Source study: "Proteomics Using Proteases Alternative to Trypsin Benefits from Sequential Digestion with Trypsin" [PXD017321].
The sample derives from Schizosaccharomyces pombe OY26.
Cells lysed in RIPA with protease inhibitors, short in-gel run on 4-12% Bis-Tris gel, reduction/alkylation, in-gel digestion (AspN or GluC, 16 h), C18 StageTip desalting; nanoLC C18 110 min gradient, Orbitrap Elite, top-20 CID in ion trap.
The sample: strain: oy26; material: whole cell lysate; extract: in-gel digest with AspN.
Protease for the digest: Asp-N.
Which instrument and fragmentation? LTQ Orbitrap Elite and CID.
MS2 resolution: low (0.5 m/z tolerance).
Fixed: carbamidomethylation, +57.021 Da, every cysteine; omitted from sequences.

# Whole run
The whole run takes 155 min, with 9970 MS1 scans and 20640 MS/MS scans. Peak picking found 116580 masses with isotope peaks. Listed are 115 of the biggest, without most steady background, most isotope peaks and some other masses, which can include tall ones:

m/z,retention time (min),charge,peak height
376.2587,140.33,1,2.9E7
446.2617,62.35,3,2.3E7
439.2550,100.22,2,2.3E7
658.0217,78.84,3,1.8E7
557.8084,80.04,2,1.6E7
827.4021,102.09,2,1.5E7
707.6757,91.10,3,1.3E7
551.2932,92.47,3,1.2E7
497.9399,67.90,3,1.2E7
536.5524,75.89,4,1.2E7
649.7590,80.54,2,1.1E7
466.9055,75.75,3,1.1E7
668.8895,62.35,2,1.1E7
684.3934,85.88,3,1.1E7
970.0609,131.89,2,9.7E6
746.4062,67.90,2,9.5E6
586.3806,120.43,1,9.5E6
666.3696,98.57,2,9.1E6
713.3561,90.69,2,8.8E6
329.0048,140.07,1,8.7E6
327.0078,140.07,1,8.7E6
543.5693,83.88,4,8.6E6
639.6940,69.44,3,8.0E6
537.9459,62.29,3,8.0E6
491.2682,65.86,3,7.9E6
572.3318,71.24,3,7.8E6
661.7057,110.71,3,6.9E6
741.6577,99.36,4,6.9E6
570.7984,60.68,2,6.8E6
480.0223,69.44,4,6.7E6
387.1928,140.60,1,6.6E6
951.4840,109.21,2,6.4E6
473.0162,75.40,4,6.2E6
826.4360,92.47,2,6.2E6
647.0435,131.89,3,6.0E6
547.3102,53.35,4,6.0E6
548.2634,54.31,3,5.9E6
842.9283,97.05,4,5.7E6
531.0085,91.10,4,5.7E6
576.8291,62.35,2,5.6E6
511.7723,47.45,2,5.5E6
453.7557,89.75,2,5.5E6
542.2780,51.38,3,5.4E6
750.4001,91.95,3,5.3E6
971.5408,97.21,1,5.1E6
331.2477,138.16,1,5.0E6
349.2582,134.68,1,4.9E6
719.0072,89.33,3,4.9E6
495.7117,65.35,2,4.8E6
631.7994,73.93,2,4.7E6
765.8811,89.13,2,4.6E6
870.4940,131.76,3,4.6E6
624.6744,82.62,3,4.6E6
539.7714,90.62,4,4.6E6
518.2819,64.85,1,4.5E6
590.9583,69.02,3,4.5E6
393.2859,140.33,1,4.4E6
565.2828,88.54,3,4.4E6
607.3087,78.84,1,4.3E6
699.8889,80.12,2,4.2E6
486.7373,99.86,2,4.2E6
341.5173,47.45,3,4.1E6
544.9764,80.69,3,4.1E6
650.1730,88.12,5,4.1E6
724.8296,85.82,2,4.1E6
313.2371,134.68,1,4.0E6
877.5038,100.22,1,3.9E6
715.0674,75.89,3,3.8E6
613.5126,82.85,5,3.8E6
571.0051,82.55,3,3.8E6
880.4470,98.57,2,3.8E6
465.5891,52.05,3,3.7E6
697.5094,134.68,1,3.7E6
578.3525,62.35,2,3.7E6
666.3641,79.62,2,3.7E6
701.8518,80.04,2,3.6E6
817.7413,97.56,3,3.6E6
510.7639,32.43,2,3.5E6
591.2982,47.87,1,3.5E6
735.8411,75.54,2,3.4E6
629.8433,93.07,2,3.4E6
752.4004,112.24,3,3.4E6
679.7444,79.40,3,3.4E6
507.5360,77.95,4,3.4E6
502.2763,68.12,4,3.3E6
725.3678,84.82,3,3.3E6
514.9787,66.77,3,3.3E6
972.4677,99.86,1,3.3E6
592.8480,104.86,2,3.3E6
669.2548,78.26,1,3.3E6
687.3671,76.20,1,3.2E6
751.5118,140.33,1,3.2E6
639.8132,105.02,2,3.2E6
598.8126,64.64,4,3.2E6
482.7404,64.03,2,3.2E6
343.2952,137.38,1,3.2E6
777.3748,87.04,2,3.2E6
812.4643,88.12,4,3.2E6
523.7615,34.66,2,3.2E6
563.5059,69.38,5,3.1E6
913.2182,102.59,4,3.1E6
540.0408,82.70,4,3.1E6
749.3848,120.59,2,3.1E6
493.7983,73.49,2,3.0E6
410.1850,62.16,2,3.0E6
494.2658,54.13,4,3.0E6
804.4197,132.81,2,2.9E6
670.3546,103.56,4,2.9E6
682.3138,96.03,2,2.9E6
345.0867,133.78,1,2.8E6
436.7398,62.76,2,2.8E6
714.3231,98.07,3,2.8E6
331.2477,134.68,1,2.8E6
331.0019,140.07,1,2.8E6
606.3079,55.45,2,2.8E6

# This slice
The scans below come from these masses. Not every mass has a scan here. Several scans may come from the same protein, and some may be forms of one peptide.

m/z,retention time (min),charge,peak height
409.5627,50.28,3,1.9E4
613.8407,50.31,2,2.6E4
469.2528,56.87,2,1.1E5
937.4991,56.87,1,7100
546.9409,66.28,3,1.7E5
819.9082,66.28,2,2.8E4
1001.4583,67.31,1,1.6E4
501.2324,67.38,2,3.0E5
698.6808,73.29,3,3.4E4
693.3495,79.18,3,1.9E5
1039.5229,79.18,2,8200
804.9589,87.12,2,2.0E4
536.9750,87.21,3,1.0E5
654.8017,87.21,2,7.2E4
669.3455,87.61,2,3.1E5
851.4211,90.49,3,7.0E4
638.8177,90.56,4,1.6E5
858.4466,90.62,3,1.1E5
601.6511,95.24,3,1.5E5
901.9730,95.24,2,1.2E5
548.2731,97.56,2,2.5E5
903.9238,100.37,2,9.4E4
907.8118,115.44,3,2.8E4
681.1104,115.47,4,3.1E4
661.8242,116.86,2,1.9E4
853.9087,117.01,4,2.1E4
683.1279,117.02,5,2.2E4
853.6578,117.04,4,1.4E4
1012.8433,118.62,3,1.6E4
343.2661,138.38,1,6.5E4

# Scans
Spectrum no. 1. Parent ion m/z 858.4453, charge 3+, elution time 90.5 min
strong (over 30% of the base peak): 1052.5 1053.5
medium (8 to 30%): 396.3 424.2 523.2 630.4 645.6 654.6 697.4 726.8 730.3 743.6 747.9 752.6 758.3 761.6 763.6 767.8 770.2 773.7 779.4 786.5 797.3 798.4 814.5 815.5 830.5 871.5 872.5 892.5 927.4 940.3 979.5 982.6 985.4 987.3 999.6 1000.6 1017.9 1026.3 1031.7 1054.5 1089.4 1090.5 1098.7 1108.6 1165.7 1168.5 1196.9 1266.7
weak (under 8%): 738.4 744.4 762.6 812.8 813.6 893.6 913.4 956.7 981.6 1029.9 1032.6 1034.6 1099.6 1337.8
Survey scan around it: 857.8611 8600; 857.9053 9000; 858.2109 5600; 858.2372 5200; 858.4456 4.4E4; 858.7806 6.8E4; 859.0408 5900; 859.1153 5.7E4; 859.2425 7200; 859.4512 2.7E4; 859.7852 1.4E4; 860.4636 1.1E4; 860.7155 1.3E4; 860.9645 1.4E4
Suggested sequence: (ac)-SFFVQKLSEKATIPTKGSANSAGY (prob. 99%)
Source protein: Probable deoxyuridine 5'-triphosphate nucleotidohydrolase (SPAC644.05c, Q9P6Q5)
Explained peaks: {"a3": 396.3, "b3": 424.2, "b4": 523.2, "b11^2+": 654.6, "b13-H2O^2+": 752.6, "b13^2+": 761.6, "b6": 779.4, "b7": 892.5, "b7 isotope": 893.6, "b8": 979.5, "y20^2+": 1026.3, "y11-H2O": 1034.6, "y11": 1052.5, "y11 isotope": 1053.5, "b20^2+": 1089.4, "b9": 1108.6, "y12": 1165.7, "b22^2+": 1168.5, "b23^2+": 1196.9, "y13": 1266.7, "y14": 1337.8}

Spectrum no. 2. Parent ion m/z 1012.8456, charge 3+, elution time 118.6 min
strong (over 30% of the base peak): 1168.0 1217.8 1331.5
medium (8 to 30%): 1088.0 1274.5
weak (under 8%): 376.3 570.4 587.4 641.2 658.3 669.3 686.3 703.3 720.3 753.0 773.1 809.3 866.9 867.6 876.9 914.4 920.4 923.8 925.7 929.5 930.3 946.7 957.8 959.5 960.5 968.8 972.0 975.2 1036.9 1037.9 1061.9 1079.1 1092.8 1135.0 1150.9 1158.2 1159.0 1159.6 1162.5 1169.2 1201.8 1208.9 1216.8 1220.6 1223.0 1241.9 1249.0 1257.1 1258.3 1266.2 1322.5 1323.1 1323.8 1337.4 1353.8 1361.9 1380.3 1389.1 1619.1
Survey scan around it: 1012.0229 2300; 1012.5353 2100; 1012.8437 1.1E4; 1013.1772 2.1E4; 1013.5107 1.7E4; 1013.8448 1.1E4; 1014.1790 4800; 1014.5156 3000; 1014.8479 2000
Suggested sequence: DFLNNVCTNIIDLTSKKQLVYYGGNF (prob. 90%)
Source protein: Uncharacterized ABC transporter ATP-binding protein C16H5.08c (SPBC16H5.08c, O42943)
Explained peaks: {"b6-NH3": 686.3, "y6": 720.3, "y16^2+": 923.8, "y19^2+": 1088.0, "y20^2+": 1168.0, "y22^2+": 1274.5, "y23^2+": 1331.5}

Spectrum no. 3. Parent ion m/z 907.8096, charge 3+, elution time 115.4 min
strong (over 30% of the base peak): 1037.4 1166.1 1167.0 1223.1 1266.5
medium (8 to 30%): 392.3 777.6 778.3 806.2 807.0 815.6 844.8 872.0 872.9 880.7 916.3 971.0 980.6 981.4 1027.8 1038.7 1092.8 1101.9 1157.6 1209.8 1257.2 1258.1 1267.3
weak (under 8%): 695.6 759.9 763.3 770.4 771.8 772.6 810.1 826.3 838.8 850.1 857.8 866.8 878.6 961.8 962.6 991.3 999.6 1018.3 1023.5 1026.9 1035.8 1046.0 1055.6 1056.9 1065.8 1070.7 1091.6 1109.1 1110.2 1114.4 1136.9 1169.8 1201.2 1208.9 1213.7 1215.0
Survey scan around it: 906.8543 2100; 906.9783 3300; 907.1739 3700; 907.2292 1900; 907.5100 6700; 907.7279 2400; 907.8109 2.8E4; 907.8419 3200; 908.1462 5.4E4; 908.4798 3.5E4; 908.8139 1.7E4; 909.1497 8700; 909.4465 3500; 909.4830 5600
Suggested sequence: DYIIQSAKDKVQKLEAEIEELSTA (prob. 99%)
Source protein: Uncharacterized ABC transporter ATP-binding protein C16H5.08c (SPBC16H5.08c, O42943)
Explained peaks: {"b3": 392.3, "b12^2+": 695.6, "y21^3+": 777.6, "y15^2+ or b22^3+": 844.8, "b15^2+": 880.7, "b16^2+": 916.3, "y9": 962.6, "b17^2+": 980.6, "b18^2+": 1037.4, "y10": 1091.6, "b19-H2O^2+": 1092.8, "b19^2+": 1101.9, "y20^2+": 1109.1, "b20^2+ or y21^2+": 1166.1, "b21^2+": 1223.1, "b22-H2O^2+": 1257.2, "b22^2+": 1266.5}

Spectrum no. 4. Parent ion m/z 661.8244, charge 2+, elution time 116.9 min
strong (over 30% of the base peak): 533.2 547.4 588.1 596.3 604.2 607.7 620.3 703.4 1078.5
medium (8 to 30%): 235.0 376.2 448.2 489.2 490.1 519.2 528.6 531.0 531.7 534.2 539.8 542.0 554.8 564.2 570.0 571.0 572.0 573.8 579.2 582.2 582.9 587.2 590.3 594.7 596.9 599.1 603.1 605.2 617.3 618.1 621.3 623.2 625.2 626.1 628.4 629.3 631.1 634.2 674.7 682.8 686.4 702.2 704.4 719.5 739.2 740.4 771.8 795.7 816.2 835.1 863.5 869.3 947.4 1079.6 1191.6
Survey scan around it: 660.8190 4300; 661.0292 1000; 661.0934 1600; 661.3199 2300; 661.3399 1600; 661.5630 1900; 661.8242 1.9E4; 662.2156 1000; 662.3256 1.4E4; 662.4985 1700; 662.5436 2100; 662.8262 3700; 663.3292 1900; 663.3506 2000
Suggested sequence: DFLNNVCTNII (prob. 99%)
Source protein: Uncharacterized ABC transporter ATP-binding protein C16H5.08c (SPBC16H5.08c, O42943)
Explained peaks: {"a2": 235.0, "b3": 376.2, "b5-NH3": 587.2, "b5": 604.2, "b5 isotope": 605.2, "y5": 620.3, "y5 isotope": 621.3, "b6-NH3": 686.4, "b6": 703.4, "b6 isotope": 704.4, "y6": 719.5, "b7": 863.5, "y8": 947.4, "b9": 1078.5, "b9 isotope": 1079.6, "b10": 1191.6}

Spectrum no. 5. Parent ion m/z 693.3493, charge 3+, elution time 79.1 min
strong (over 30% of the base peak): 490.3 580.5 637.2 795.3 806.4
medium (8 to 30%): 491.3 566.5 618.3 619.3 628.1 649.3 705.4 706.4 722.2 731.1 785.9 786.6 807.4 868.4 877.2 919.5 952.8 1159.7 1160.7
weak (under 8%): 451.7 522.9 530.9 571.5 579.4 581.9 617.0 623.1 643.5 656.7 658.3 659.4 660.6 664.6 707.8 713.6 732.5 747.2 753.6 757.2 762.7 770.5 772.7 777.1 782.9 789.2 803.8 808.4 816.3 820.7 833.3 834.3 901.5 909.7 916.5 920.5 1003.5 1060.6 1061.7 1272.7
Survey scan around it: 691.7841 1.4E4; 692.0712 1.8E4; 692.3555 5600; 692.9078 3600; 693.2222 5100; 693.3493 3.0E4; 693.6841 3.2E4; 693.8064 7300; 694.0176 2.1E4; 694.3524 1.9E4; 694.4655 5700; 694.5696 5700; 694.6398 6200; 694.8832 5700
Suggested sequence: DPIFERSASGVLTSQPMSR (prob. 99%)
Source protein: Uncharacterized ABC transporter ATP-binding protein C16H5.08c (SPBC16H5.08c, O42943)
Explained peaks: {"y4": 490.3, "y4 isotope": 491.3, "b10^2+": 530.9, "b11^2+": 580.5, "y11^2+": 581.9, "y5": 618.3, "y5 isotope": 619.3, "b12-H2O^2+": 628.1, "b12^2+": 637.2, "y6": 705.4, "y6 isotope": 706.4, "b14-H2O^2+": 722.2, "b14^2+": 731.1, "b15-H2O^2+": 785.9, "b15^2+": 795.3, "y7": 806.4, "y7 isotope": 807.4, "y16^2+": 877.2, "y8-H2O": 901.5, "b8": 916.5, "y8": 919.5, "y8 isotope": 920.5, "b18^2+": 952.8, "b9": 1003.5, "b10": 1060.6, "b10 isotope": 1061.7, "b11": 1159.7, "b11 isotope": 1160.7, "b12": 1272.7}

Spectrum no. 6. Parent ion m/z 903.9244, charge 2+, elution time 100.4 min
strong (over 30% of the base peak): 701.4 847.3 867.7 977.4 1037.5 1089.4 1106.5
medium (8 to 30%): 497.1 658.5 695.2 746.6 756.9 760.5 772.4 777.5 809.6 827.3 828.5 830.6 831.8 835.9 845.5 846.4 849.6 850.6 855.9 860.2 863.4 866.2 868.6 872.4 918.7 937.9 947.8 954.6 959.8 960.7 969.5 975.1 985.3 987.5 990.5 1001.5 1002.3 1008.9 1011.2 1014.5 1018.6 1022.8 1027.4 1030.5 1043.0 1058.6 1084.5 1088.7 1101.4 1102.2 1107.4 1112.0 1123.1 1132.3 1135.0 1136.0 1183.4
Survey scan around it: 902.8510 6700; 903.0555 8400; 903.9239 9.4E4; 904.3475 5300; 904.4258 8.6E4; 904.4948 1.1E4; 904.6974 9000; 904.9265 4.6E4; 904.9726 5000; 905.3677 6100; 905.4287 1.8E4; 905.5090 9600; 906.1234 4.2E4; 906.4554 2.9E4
Suggested sequence: DSYLLNAEAEPSDVNAV (prob. 90%)
Source protein: Uncharacterized ABC transporter ATP-binding protein C16H5.08c (SPBC16H5.08c, O42943)
Explained peaks: {"y7": 701.4, "b7": 777.5, "b9": 977.4, "y10": 1030.5, "y11-NH3": 1084.5, "b10-NH3": 1089.4, "b10": 1106.5, "b10 isotope": 1107.4}

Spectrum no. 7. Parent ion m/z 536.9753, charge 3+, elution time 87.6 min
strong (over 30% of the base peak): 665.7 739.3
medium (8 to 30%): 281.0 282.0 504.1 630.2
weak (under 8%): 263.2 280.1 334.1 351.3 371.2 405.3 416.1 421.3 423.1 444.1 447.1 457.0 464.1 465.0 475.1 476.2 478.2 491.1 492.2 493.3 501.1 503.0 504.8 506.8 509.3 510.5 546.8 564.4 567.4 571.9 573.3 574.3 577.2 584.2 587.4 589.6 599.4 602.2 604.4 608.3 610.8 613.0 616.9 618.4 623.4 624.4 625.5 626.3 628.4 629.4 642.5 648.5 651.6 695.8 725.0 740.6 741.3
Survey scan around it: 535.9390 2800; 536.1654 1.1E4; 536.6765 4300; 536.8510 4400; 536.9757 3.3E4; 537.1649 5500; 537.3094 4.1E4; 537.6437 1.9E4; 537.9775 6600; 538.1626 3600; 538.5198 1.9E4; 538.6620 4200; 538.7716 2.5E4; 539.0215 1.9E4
Suggested sequence: DEVRKLPPPIIAFN (prob. 99%)
Source protein: Uncharacterized ABC transporter ATP-binding protein C16H5.08c (SPBC16H5.08c, O42943)
Explained peaks: {"y2-NH3": 263.2, "y2": 280.1, "b12^3+": 444.1, "b10^2+": 573.3, "b11^2+": 630.2, "b12^2+": 665.7, "b13^2+": 739.3}

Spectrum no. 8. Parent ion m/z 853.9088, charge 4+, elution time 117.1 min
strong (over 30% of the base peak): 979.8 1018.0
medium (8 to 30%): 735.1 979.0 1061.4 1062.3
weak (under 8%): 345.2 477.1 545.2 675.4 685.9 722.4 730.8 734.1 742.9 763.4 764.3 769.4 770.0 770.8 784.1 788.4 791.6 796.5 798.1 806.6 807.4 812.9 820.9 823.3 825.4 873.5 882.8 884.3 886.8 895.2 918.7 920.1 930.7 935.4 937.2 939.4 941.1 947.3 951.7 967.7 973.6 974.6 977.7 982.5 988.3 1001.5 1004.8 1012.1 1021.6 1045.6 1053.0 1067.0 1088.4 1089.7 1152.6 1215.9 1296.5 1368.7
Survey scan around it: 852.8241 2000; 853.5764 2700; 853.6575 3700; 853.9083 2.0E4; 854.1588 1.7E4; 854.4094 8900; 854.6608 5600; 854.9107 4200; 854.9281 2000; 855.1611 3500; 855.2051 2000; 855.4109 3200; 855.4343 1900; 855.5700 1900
Suggested sequence: DDMDPSTFEAKAAMILHGLGFTQEMMAKPTK as its M+1 isotope (prob. 99%)
Source protein: Uncharacterized ABC transporter ATP-binding protein C16H5.08c (SPBC16H5.08c, O42943)
Explained peaks: {"y3": 345.2, "b4": 477.1, "y6": 675.4, "y7-H2O": 788.4, "y7": 806.6, "y16^2+": 895.2, "y8": 935.4, "y17^2+": 951.7, "y28^3+": 1018.0, "y9-H2O": 1045.6, "y29^3+": 1061.4, "y12": 1368.7}

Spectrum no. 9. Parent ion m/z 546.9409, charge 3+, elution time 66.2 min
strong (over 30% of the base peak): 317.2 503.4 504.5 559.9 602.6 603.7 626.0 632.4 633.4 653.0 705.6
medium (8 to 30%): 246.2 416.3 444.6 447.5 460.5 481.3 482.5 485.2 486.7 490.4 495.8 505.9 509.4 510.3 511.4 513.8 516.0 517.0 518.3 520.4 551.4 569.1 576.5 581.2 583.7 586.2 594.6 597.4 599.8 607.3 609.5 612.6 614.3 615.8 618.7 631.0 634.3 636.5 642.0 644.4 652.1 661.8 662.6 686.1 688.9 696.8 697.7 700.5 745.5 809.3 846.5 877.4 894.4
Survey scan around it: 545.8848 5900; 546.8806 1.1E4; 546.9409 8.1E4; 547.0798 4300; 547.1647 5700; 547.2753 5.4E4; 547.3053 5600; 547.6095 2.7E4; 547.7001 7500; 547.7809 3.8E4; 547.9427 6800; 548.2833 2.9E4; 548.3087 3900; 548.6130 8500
Suggested sequence: DNGSGKSTFLESVAAR (prob. 99%)
Source protein: Uncharacterized ABC transporter ATP-binding protein C16H5.08c (SPBC16H5.08c, O42943)
Explained peaks: {"y2": 246.2, "y3": 317.2, "y4": 416.3, "y5": 503.4, "y5 isotope": 504.5, "b11-H2O^2+": 559.9, "b11^2+": 569.1, "b12^2+": 612.6, "y6": 632.4, "b13-H2O^2+": 653.0, "b13^2+": 661.8, "y14^2+": 705.6, "y7": 745.5, "b9": 894.4}

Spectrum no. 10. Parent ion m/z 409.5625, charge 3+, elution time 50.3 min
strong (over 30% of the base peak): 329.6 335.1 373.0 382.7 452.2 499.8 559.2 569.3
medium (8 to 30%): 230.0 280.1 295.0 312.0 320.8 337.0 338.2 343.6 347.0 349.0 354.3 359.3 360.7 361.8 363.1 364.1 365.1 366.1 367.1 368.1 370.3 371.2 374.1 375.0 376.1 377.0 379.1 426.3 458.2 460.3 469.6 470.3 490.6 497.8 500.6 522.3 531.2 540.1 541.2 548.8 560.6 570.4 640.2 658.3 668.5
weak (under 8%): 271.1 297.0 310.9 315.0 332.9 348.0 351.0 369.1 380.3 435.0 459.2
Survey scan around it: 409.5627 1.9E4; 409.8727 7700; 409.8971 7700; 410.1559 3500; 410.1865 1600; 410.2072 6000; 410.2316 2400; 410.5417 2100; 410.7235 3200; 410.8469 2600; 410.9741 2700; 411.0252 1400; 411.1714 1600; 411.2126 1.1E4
Suggested sequence: DKILVVTSHSQ (prob. 99%)
Source protein: Uncharacterized ABC transporter ATP-binding protein C16H5.08c (SPBC16H5.08c, O42943)
Explained peaks: {"y5-H2O^2+": 271.1, "y5^2+": 280.1, "y6^2+": 329.6, "b6^2+": 335.1, "y3": 371.2, "y4": 458.2, "y4 isotope": 459.2, "b4": 470.3, "y5": 559.2, "b5": 569.3, "b5 isotope": 570.4, "y6": 658.3, "b6": 668.5}

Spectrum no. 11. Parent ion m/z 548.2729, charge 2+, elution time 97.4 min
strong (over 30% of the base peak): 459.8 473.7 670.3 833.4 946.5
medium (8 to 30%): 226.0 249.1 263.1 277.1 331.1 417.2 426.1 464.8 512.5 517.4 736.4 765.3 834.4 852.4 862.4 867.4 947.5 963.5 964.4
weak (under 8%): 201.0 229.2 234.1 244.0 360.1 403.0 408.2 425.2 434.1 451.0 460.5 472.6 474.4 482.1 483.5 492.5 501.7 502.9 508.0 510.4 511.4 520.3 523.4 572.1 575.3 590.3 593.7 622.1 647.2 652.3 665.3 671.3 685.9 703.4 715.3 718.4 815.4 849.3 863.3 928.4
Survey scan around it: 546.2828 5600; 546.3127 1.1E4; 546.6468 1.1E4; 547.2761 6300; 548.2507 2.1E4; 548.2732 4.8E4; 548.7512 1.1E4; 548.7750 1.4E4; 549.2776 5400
Suggested sequence: DKSPLEYIM (prob. 99%)
Source protein: Uncharacterized ABC transporter ATP-binding protein C16H5.08c (SPBC16H5.08c, O42943)
Explained peaks: {"b2-H2O": 226.0, "b2": 244.0, "y2": 263.1, "b3": 331.1, "y3-H2O": 408.2, "b7^2+": 417.2, "y3": 426.1, "b8^2+": 473.7, "b6-H2O": 652.3, "b6": 670.3, "b6 isotope": 671.3, "y6": 765.3, "b7-H2O": 815.4, "b7": 833.4, "y7": 852.4, "b8-H2O": 928.4, "b8": 946.5, "b8 isotope": 947.5, "y8-NH3": 963.5, "y8-NH3 isotope": 964.4}

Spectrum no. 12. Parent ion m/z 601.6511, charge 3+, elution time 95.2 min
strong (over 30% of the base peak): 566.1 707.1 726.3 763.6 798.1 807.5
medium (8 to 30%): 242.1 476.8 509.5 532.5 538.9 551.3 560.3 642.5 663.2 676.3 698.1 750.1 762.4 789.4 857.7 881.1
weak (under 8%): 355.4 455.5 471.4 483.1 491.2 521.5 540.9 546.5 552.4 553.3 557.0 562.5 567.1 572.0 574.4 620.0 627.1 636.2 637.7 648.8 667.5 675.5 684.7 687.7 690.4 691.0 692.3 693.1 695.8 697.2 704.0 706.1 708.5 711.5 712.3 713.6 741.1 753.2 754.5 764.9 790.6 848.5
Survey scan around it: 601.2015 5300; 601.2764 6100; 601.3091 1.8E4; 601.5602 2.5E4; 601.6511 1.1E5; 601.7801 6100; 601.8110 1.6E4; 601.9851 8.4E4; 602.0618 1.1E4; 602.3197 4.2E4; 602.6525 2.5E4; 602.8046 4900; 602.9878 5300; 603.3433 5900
Suggested sequence: DKVQKLEAEIEELSTA (prob. 99%)
Source protein: Uncharacterized ABC transporter ATP-binding protein C16H5.08c (SPBC16H5.08c, O42943)
Explained peaks: {"b4": 471.4, "b13^3+": 509.5, "b11^2+": 642.5, "b12-H2O^2+": 698.1, "b12^2+": 707.1, "b6": 712.3, "y7": 762.4, "b13^2+": 763.6, "b14-H2O^2+": 798.1, "b15^2+": 857.7}

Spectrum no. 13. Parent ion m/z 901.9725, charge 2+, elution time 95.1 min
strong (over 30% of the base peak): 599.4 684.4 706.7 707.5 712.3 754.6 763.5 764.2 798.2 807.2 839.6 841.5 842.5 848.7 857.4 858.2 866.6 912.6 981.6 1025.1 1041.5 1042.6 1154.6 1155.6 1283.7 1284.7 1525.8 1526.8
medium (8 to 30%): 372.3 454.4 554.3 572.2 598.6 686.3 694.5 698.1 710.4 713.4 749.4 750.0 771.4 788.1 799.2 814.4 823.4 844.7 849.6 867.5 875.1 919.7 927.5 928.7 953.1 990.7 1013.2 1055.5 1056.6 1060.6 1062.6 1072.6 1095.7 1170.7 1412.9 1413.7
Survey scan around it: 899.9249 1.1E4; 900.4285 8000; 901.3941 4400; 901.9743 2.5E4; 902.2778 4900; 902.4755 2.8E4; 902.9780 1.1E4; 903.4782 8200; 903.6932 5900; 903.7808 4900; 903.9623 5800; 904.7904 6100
Same neutral mass as scan 12, in a different charge state and at about the same time. The peaks in common include that scan's b6, b13^2+ and b15^2+.
Suggested sequence: DKVQKLEAEIEELSTA (prob. 99%)
Source protein: Uncharacterized ABC transporter ATP-binding protein C16H5.08c (SPBC16H5.08c, O42943)
Explained peaks: {"b5": 599.4, "a6": 684.4, "b6-H2O": 694.5, "b6": 712.3, "b6 isotope": 713.4, "b13^2+": 763.5, "y14-H2O^2+": 771.4, "b7-H2O": 823.4, "b7": 841.5, "b7 isotope": 842.5, "y15^2+": 844.7, "b15^2+": 857.4, "b8": 912.6, "b9": 1041.5, "b9 isotope": 1042.6, "b10": 1154.6, "b10 isotope": 1155.6, "b11": 1283.7, "b11 isotope": 1284.7, "b13": 1525.8, "b13 isotope": 1526.8}

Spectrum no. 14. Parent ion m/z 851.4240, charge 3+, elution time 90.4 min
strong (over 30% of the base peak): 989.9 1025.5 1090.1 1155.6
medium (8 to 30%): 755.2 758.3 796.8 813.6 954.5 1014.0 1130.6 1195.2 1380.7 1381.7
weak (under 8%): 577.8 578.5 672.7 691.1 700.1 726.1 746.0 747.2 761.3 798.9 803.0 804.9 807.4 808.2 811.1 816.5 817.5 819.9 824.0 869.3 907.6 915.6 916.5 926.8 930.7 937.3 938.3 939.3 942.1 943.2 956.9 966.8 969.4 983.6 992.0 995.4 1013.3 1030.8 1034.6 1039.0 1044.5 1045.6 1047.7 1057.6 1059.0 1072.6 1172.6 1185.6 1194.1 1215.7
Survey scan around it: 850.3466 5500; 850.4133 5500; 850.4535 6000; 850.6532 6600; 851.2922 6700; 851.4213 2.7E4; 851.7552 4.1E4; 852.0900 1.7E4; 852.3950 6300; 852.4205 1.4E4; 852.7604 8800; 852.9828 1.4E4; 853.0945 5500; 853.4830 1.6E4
Suggested sequence: DKMEAAGLVEKPEPPRQFSFEF (prob. 99%)
Source protein: Uncharacterized ABC transporter ATP-binding protein C16H5.08c (SPBC16H5.08c, O42943)
Explained peaks: {"b13^2+": 700.1, "y12^2+": 755.2, "b21^3+ or b15^2+": 796.8, "b8": 816.5, "b9": 915.6, "b9 isotope": 916.5, "y17^2+": 989.9, "b10": 1044.5, "b10 isotope": 1045.6, "y8": 1057.6, "y20^2+": 1155.6, "b11": 1172.6, "y11": 1380.7, "y11 isotope": 1381.7}

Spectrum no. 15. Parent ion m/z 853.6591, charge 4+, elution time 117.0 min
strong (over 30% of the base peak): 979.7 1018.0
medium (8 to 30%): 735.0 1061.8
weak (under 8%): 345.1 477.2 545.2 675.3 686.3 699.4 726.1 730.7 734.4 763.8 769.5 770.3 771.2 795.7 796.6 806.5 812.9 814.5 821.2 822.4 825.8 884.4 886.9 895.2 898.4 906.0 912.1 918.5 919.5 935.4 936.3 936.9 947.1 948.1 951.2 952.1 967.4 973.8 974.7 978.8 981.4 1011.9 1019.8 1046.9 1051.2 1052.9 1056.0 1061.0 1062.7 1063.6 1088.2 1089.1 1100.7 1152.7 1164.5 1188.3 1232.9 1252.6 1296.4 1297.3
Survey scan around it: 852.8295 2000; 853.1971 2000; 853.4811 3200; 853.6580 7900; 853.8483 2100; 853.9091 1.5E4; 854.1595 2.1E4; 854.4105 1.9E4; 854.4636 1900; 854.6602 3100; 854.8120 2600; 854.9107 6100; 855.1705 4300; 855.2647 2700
Suggested sequence: DDMDPSTFEAKAAMILHGLGFTQEMMAKPTK (prob. 99%)
Source protein: Uncharacterized ABC transporter ATP-binding protein C16H5.08c (SPBC16H5.08c, O42943)
Explained peaks: {"b4": 477.2, "y24^3+": 884.4, "y16^2+": 895.2, "y8-NH3": 918.5, "y8-NH3 isotope": 919.5, "y8": 935.4, "y26^3+": 947.1, "y28^3+": 1018.0}

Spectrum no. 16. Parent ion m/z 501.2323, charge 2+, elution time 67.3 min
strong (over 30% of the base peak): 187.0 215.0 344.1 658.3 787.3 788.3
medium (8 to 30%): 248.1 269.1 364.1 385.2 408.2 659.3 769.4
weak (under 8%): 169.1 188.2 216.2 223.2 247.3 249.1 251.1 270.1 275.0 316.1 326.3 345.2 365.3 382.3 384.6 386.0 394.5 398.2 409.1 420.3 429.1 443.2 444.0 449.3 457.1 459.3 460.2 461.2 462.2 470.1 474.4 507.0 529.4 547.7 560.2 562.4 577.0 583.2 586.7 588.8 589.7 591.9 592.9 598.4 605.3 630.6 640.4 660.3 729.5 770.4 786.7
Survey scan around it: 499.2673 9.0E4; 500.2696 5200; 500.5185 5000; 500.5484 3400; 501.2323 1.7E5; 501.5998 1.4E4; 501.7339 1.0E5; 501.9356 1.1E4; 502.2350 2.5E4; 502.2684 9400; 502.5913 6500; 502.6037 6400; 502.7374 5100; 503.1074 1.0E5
Suggested sequence: DVEYPEHI (prob. 99%)
Source protein: Uncharacterized ABC transporter ATP-binding protein C16H5.08c (SPBC16H5.08c, O42943)
Explained peaks: {"a2": 187.0, "b2": 215.0, "y4^2+": 248.1, "y2-H2O": 251.1, "y2": 269.1, "a3": 316.1, "b3": 344.1, "y6-H2O^2+": 385.2, "y3": 398.2, "y5": 658.3, "y5 isotope": 659.3, "y6-H2O": 769.4, "y6-H2O isotope": 770.4, "y6": 787.3, "y6 isotope": 788.3}

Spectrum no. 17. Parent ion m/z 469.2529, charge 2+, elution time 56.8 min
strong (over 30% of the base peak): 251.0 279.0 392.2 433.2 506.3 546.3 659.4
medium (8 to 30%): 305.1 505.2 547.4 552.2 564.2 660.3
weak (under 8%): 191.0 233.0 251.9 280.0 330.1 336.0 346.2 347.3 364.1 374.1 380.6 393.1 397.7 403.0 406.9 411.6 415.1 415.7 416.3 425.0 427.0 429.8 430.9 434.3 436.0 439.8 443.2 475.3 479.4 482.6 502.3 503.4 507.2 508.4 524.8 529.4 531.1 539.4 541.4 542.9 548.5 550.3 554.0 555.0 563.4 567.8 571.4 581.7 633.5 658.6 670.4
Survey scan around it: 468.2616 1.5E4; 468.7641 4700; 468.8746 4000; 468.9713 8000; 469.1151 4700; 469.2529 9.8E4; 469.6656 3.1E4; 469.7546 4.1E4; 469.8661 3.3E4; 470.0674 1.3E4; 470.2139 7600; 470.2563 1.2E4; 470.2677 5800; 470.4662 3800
Suggested sequence: DYIIQSAK (prob. 99%)
Source protein: Uncharacterized ABC transporter ATP-binding protein C16H5.08c (SPBC16H5.08c, O42943)
Explained peaks: {"a2": 251.0, "b2": 279.0, "y3": 305.1, "b3-H2O": 374.1, "b3": 392.2, "b3 isotope": 393.1, "y4": 433.2, "y4 isotope": 434.3, "b4": 505.2, "y5": 546.3, "y5 isotope": 547.4, "y6": 659.4, "y6 isotope": 660.3}

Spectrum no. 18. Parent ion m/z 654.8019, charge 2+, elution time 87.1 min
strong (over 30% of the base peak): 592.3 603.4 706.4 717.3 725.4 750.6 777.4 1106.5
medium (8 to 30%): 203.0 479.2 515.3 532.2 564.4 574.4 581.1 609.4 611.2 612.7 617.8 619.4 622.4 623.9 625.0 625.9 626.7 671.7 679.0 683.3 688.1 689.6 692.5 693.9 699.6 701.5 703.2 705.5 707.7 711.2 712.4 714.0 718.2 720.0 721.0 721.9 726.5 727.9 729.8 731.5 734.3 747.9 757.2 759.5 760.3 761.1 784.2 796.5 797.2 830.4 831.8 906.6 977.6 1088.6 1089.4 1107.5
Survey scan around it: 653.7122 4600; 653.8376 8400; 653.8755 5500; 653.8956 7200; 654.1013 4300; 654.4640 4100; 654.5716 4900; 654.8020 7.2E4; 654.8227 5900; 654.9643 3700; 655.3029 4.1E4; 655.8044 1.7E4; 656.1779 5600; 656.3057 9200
Relative to scan 6, the neutral mass is about 498.24 Da lighter. Shared peaks include scan 6's b7 and b9. Shifted by that mass: that scan's y10 to 532.2 (y5 here).
Suggested sequence: DSYLLNAEAEPS (prob. 99%)
Source protein: Uncharacterized ABC transporter ATP-binding protein C16H5.08c (SPBC16H5.08c, O42943)
Explained peaks: {"y2 or b2": 203.0, "b4": 479.2, "y5": 532.2, "a5": 564.4, "b5": 592.3, "y6": 603.4, "b6": 706.4, "y7": 717.3, "y7 isotope": 718.2, "b7-H2O": 759.5, "b7": 777.4, "y8": 830.4, "b9": 977.6, "b10-NH3": 1089.4, "y10": 1106.5, "y10 isotope": 1107.5}

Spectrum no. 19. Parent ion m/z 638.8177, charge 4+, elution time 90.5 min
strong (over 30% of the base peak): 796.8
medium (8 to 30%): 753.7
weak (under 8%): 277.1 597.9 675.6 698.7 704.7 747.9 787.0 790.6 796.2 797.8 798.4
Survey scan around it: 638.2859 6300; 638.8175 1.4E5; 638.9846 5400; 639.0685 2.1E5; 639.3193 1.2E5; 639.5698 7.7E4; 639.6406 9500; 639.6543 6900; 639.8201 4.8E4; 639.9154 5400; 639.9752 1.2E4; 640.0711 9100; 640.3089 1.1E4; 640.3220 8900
Suggested sequence: DKMEAAGLVEKPEPPRQFSFEF (prob. 60%)
Source protein: Uncharacterized ABC transporter ATP-binding protein C16H5.08c (SPBC16H5.08c, O42943), if the peptide is right
Explained peaks: {"b18^3+": 675.6, "b19^3+": 704.7, "b20^3+": 753.7, "b15^2+ or b21^3+": 796.8}

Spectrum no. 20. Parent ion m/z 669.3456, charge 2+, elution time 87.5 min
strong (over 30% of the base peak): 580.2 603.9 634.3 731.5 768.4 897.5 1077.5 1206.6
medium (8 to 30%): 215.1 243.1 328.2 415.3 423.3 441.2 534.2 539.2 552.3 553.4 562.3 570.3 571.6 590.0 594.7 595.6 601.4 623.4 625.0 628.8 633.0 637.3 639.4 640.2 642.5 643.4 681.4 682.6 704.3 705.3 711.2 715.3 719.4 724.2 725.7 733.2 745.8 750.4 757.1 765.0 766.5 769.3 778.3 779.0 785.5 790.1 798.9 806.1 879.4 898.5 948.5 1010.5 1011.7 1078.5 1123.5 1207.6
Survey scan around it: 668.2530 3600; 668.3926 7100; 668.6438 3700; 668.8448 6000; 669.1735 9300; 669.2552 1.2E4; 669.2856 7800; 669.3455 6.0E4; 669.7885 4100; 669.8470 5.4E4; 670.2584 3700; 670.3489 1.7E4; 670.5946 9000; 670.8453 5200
Suggested sequence: DVLLESKYEEL (prob. 99%)
Source protein: Uncharacterized ABC transporter ATP-binding protein C16H5.08c (SPBC16H5.08c, O42943)
Explained peaks: {"b2": 215.1, "y2-H2O": 243.1, "b3": 328.2, "b4-H2O": 423.3, "b4": 441.2, "b5-H2O": 552.3, "y4 or y9-H2O^2+": 553.4, "y9^2+": 562.3, "b5": 570.3, "b10^2+": 603.9, "b6-H2O": 639.4, "y5": 681.4, "y6-H2O": 750.4, "y6": 768.4, "y6 isotope": 769.3, "b7": 785.5, "y7-H2O": 879.4, "y7": 897.5, "y7 isotope": 898.5, "b8": 948.5, "y8": 1010.5, "y8 isotope": 1011.7, "b9": 1077.5, "b9 isotope": 1078.5, "y9": 1123.5, "b10": 1206.6, "b10 isotope": 1207.6}

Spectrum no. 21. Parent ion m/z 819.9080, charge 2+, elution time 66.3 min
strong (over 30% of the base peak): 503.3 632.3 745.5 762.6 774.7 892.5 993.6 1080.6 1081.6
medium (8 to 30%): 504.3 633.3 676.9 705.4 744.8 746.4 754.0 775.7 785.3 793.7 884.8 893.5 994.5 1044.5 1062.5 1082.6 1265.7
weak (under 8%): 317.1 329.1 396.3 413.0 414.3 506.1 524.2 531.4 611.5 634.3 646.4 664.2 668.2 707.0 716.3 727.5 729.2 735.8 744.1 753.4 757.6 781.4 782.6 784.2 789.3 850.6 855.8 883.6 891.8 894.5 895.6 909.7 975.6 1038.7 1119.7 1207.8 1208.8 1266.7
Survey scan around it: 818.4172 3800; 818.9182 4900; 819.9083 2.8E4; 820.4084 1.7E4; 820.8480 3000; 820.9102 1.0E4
Same neutral mass as scan 9, at another charge and at about the same time. Recurring here: that scan's b9, y3, y5, y6, y7 and y14^2+.
Suggested sequence: DNGSGKSTFLESVAAR (prob. 99%)
Source protein: Uncharacterized ABC transporter ATP-binding protein C16H5.08c (SPBC16H5.08c, O42943)
Explained peaks: {"y3": 317.1, "y5": 503.3, "y5 isotope": 504.3, "a6": 531.4, "y6": 632.3, "y6 isotope": 633.3, "b7": 646.4, "y13^2+": 676.9, "y14^2+": 705.4, "y7-H2O": 727.5, "y7": 745.5, "y7 isotope": 746.4, "y15^2+": 762.6, "y8": 892.5, "y8 isotope": 893.5, "b9": 894.5, "y9-H2O": 975.6, "y9": 993.6, "y9 isotope": 994.5, "y10-H2O": 1062.5, "y10": 1080.6, "y10 isotope": 1081.6, "y11": 1208.8, "y12": 1265.7, "y12 isotope": 1266.7}

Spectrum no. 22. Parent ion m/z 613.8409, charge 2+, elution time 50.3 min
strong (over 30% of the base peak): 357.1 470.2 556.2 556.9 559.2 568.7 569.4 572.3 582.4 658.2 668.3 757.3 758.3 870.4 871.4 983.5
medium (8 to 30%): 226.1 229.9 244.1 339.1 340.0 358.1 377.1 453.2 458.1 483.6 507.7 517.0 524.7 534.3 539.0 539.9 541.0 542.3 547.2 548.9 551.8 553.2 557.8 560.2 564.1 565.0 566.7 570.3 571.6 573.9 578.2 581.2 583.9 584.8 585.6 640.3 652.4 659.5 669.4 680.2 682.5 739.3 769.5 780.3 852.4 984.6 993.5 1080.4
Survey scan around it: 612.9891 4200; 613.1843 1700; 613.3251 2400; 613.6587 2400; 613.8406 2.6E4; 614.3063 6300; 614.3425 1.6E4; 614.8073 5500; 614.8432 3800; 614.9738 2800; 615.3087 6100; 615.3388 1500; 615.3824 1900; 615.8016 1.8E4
The same neutral mass as scan 10, in a different charge state and at about the same time. Recurring here: scan 10's b4, b5, b6, y4, y5 and y6.
Suggested sequence: DKILVVTSHSQ (prob. 99%)
Source protein: Uncharacterized ABC transporter ATP-binding protein C16H5.08c (SPBC16H5.08c, O42943)
Explained peaks: {"b2-H2O": 226.1, "b2": 244.1, "b3-H2O": 339.1, "b3": 357.1, "b3 isotope": 358.1, "b4-NH3": 453.2, "y4": 458.1, "b4": 470.2, "y10^2+": 556.2, "y5": 559.2, "y5 isotope": 560.2, "b5": 569.4, "b5 isotope": 570.3, "y6": 658.2, "b6": 668.3, "b6 isotope": 669.4, "y7-H2O": 739.3, "y7": 757.3, "y7 isotope": 758.3, "b7": 769.5, "y8-H2O": 852.4, "y8": 870.4, "y8 isotope": 871.4, "y9": 983.5, "y9 isotope": 984.6, "b9": 993.5, "b10": 1080.4}

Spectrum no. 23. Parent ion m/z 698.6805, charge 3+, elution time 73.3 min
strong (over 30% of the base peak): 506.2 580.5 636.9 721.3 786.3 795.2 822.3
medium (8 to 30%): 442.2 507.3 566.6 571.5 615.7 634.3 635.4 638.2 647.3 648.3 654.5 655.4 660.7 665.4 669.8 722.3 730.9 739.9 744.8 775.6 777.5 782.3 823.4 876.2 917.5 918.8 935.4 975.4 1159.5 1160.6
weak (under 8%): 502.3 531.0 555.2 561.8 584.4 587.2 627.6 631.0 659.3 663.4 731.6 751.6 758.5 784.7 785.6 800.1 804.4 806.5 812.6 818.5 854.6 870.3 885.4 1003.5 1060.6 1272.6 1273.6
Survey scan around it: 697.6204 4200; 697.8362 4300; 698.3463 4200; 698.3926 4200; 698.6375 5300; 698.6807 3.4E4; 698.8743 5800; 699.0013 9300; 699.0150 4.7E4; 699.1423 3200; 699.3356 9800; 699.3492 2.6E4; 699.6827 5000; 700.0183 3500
Relative to scan 5, this peptide measures about 15.99 Da heavier. The peaks in common include that scan's b9, b10, b11, b11^2+, b12, b12^2+, b14^2+ and b15^2+. Shifted by that mass: that scan's y4 to 506.2, y5 to 634.3, y6 to 721.3, y7 to 822.3, y8 to 935.4.
Suggested sequence: DPIFERSASGVLTSQPM(ox)SR (prob. 99%)
Source protein: Uncharacterized ABC transporter ATP-binding protein C16H5.08c (SPBC16H5.08c, O42943)
Explained peaks: {"b9^2+": 502.3, "y4": 506.2, "y4 isotope": 507.3, "b11^2+": 580.5, "y5": 634.3, "y5 isotope": 635.4, "b12^2+": 636.9, "y6": 721.3, "y6 isotope": 722.3, "b14^2+": 730.9, "b6": 758.5, "b15-NH3^2+ or b15-H2O^2+": 786.3, "b15^2+": 795.2, "y7-H2O": 804.4, "y7": 822.3, "y7 isotope": 823.4, "y16^2+": 885.4, "y8": 935.4, "b9": 1003.5, "b10": 1060.6, "b11": 1159.5, "b11 isotope": 1160.6, "b12": 1272.6}

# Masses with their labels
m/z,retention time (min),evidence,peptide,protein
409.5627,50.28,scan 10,DKILVVTSHSQ,SPBC16H5.08c
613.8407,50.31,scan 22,DKILVVTSHSQ,SPBC16H5.08c
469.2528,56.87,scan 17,DYIIQSAK,SPBC16H5.08c
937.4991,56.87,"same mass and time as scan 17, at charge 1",DYIIQSAK,SPBC16H5.08c
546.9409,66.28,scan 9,DNGSGKSTFLESVAAR,SPBC16H5.08c
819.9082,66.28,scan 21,DNGSGKSTFLESVAAR,SPBC16H5.08c
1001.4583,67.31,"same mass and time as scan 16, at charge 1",DVEYPEHI,SPBC16H5.08c
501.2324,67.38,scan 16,DVEYPEHI,SPBC16H5.08c
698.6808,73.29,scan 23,DPIFERSASGVLTSQPM(ox)SR,SPBC16H5.08c
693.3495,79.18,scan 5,DPIFERSASGVLTSQPMSR,SPBC16H5.08c
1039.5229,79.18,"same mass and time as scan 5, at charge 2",DPIFERSASGVLTSQPMSR,SPBC16H5.08c
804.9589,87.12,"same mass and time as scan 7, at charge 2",DEVRKLPPPIIAFN,SPBC16H5.08c
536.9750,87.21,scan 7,DEVRKLPPPIIAFN,SPBC16H5.08c
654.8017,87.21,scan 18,DSYLLNAEAEPS,SPBC16H5.08c
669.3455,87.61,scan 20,DVLLESKYEEL,SPBC16H5.08c
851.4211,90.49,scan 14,DKMEAAGLVEKPEPPRQFSFEF,SPBC16H5.08c
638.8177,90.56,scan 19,DKMEAAGLVEKPEPPRQFSFEF (uncertain),"SPBC16H5.08c, if the peptide is right"
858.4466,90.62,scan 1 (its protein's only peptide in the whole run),(ac)-SFFVQKLSEKATIPTKGSANSAGY,SPAC644.05c (rests on one peptide)
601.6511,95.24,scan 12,DKVQKLEAEIEELSTA,SPBC16H5.08c
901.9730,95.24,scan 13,DKVQKLEAEIEELSTA,SPBC16H5.08c
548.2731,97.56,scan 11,DKSPLEYIM,SPBC16H5.08c
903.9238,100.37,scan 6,DSYLLNAEAEPSDVNAV,SPBC16H5.08c
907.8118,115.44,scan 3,DYIIQSAKDKVQKLEAEIEELSTA,SPBC16H5.08c
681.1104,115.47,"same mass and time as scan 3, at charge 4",DYIIQSAKDKVQKLEAEIEELSTA,SPBC16H5.08c
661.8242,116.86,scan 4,DFLNNVCTNII,SPBC16H5.08c
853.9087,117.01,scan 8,DDMDPSTFEAKAAMILHGLGFTQEMMAKPTK as its M+1 isotope,SPBC16H5.08c
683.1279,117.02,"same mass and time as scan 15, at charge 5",DDMDPSTFEAKAAMILHGLGFTQEMMAKPTK,SPBC16H5.08c
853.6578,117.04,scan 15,DDMDPSTFEAKAAMILHGLGFTQEMMAKPTK,SPBC16H5.08c
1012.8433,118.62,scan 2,DFLNNVCTNIIDLTSKKQLVYYGGNF,SPBC16H5.08c
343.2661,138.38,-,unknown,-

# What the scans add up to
- Scans 2, 3, 4, 5, 6, 7, 8, 9, 10, 11, 12, 13, 14, 15, 16, 17, 18, 20, 21, 22 and 23: 16 peptides of Uncharacterized ABC transporter ATP-binding protein C16H5.08c (SPBC16H5.08c, O42943). These scans cover residues 56-74, 109-173, 178-219, 267-303, 356-391 and 469-477 of its 618 residues. Scan 19 may belong here too.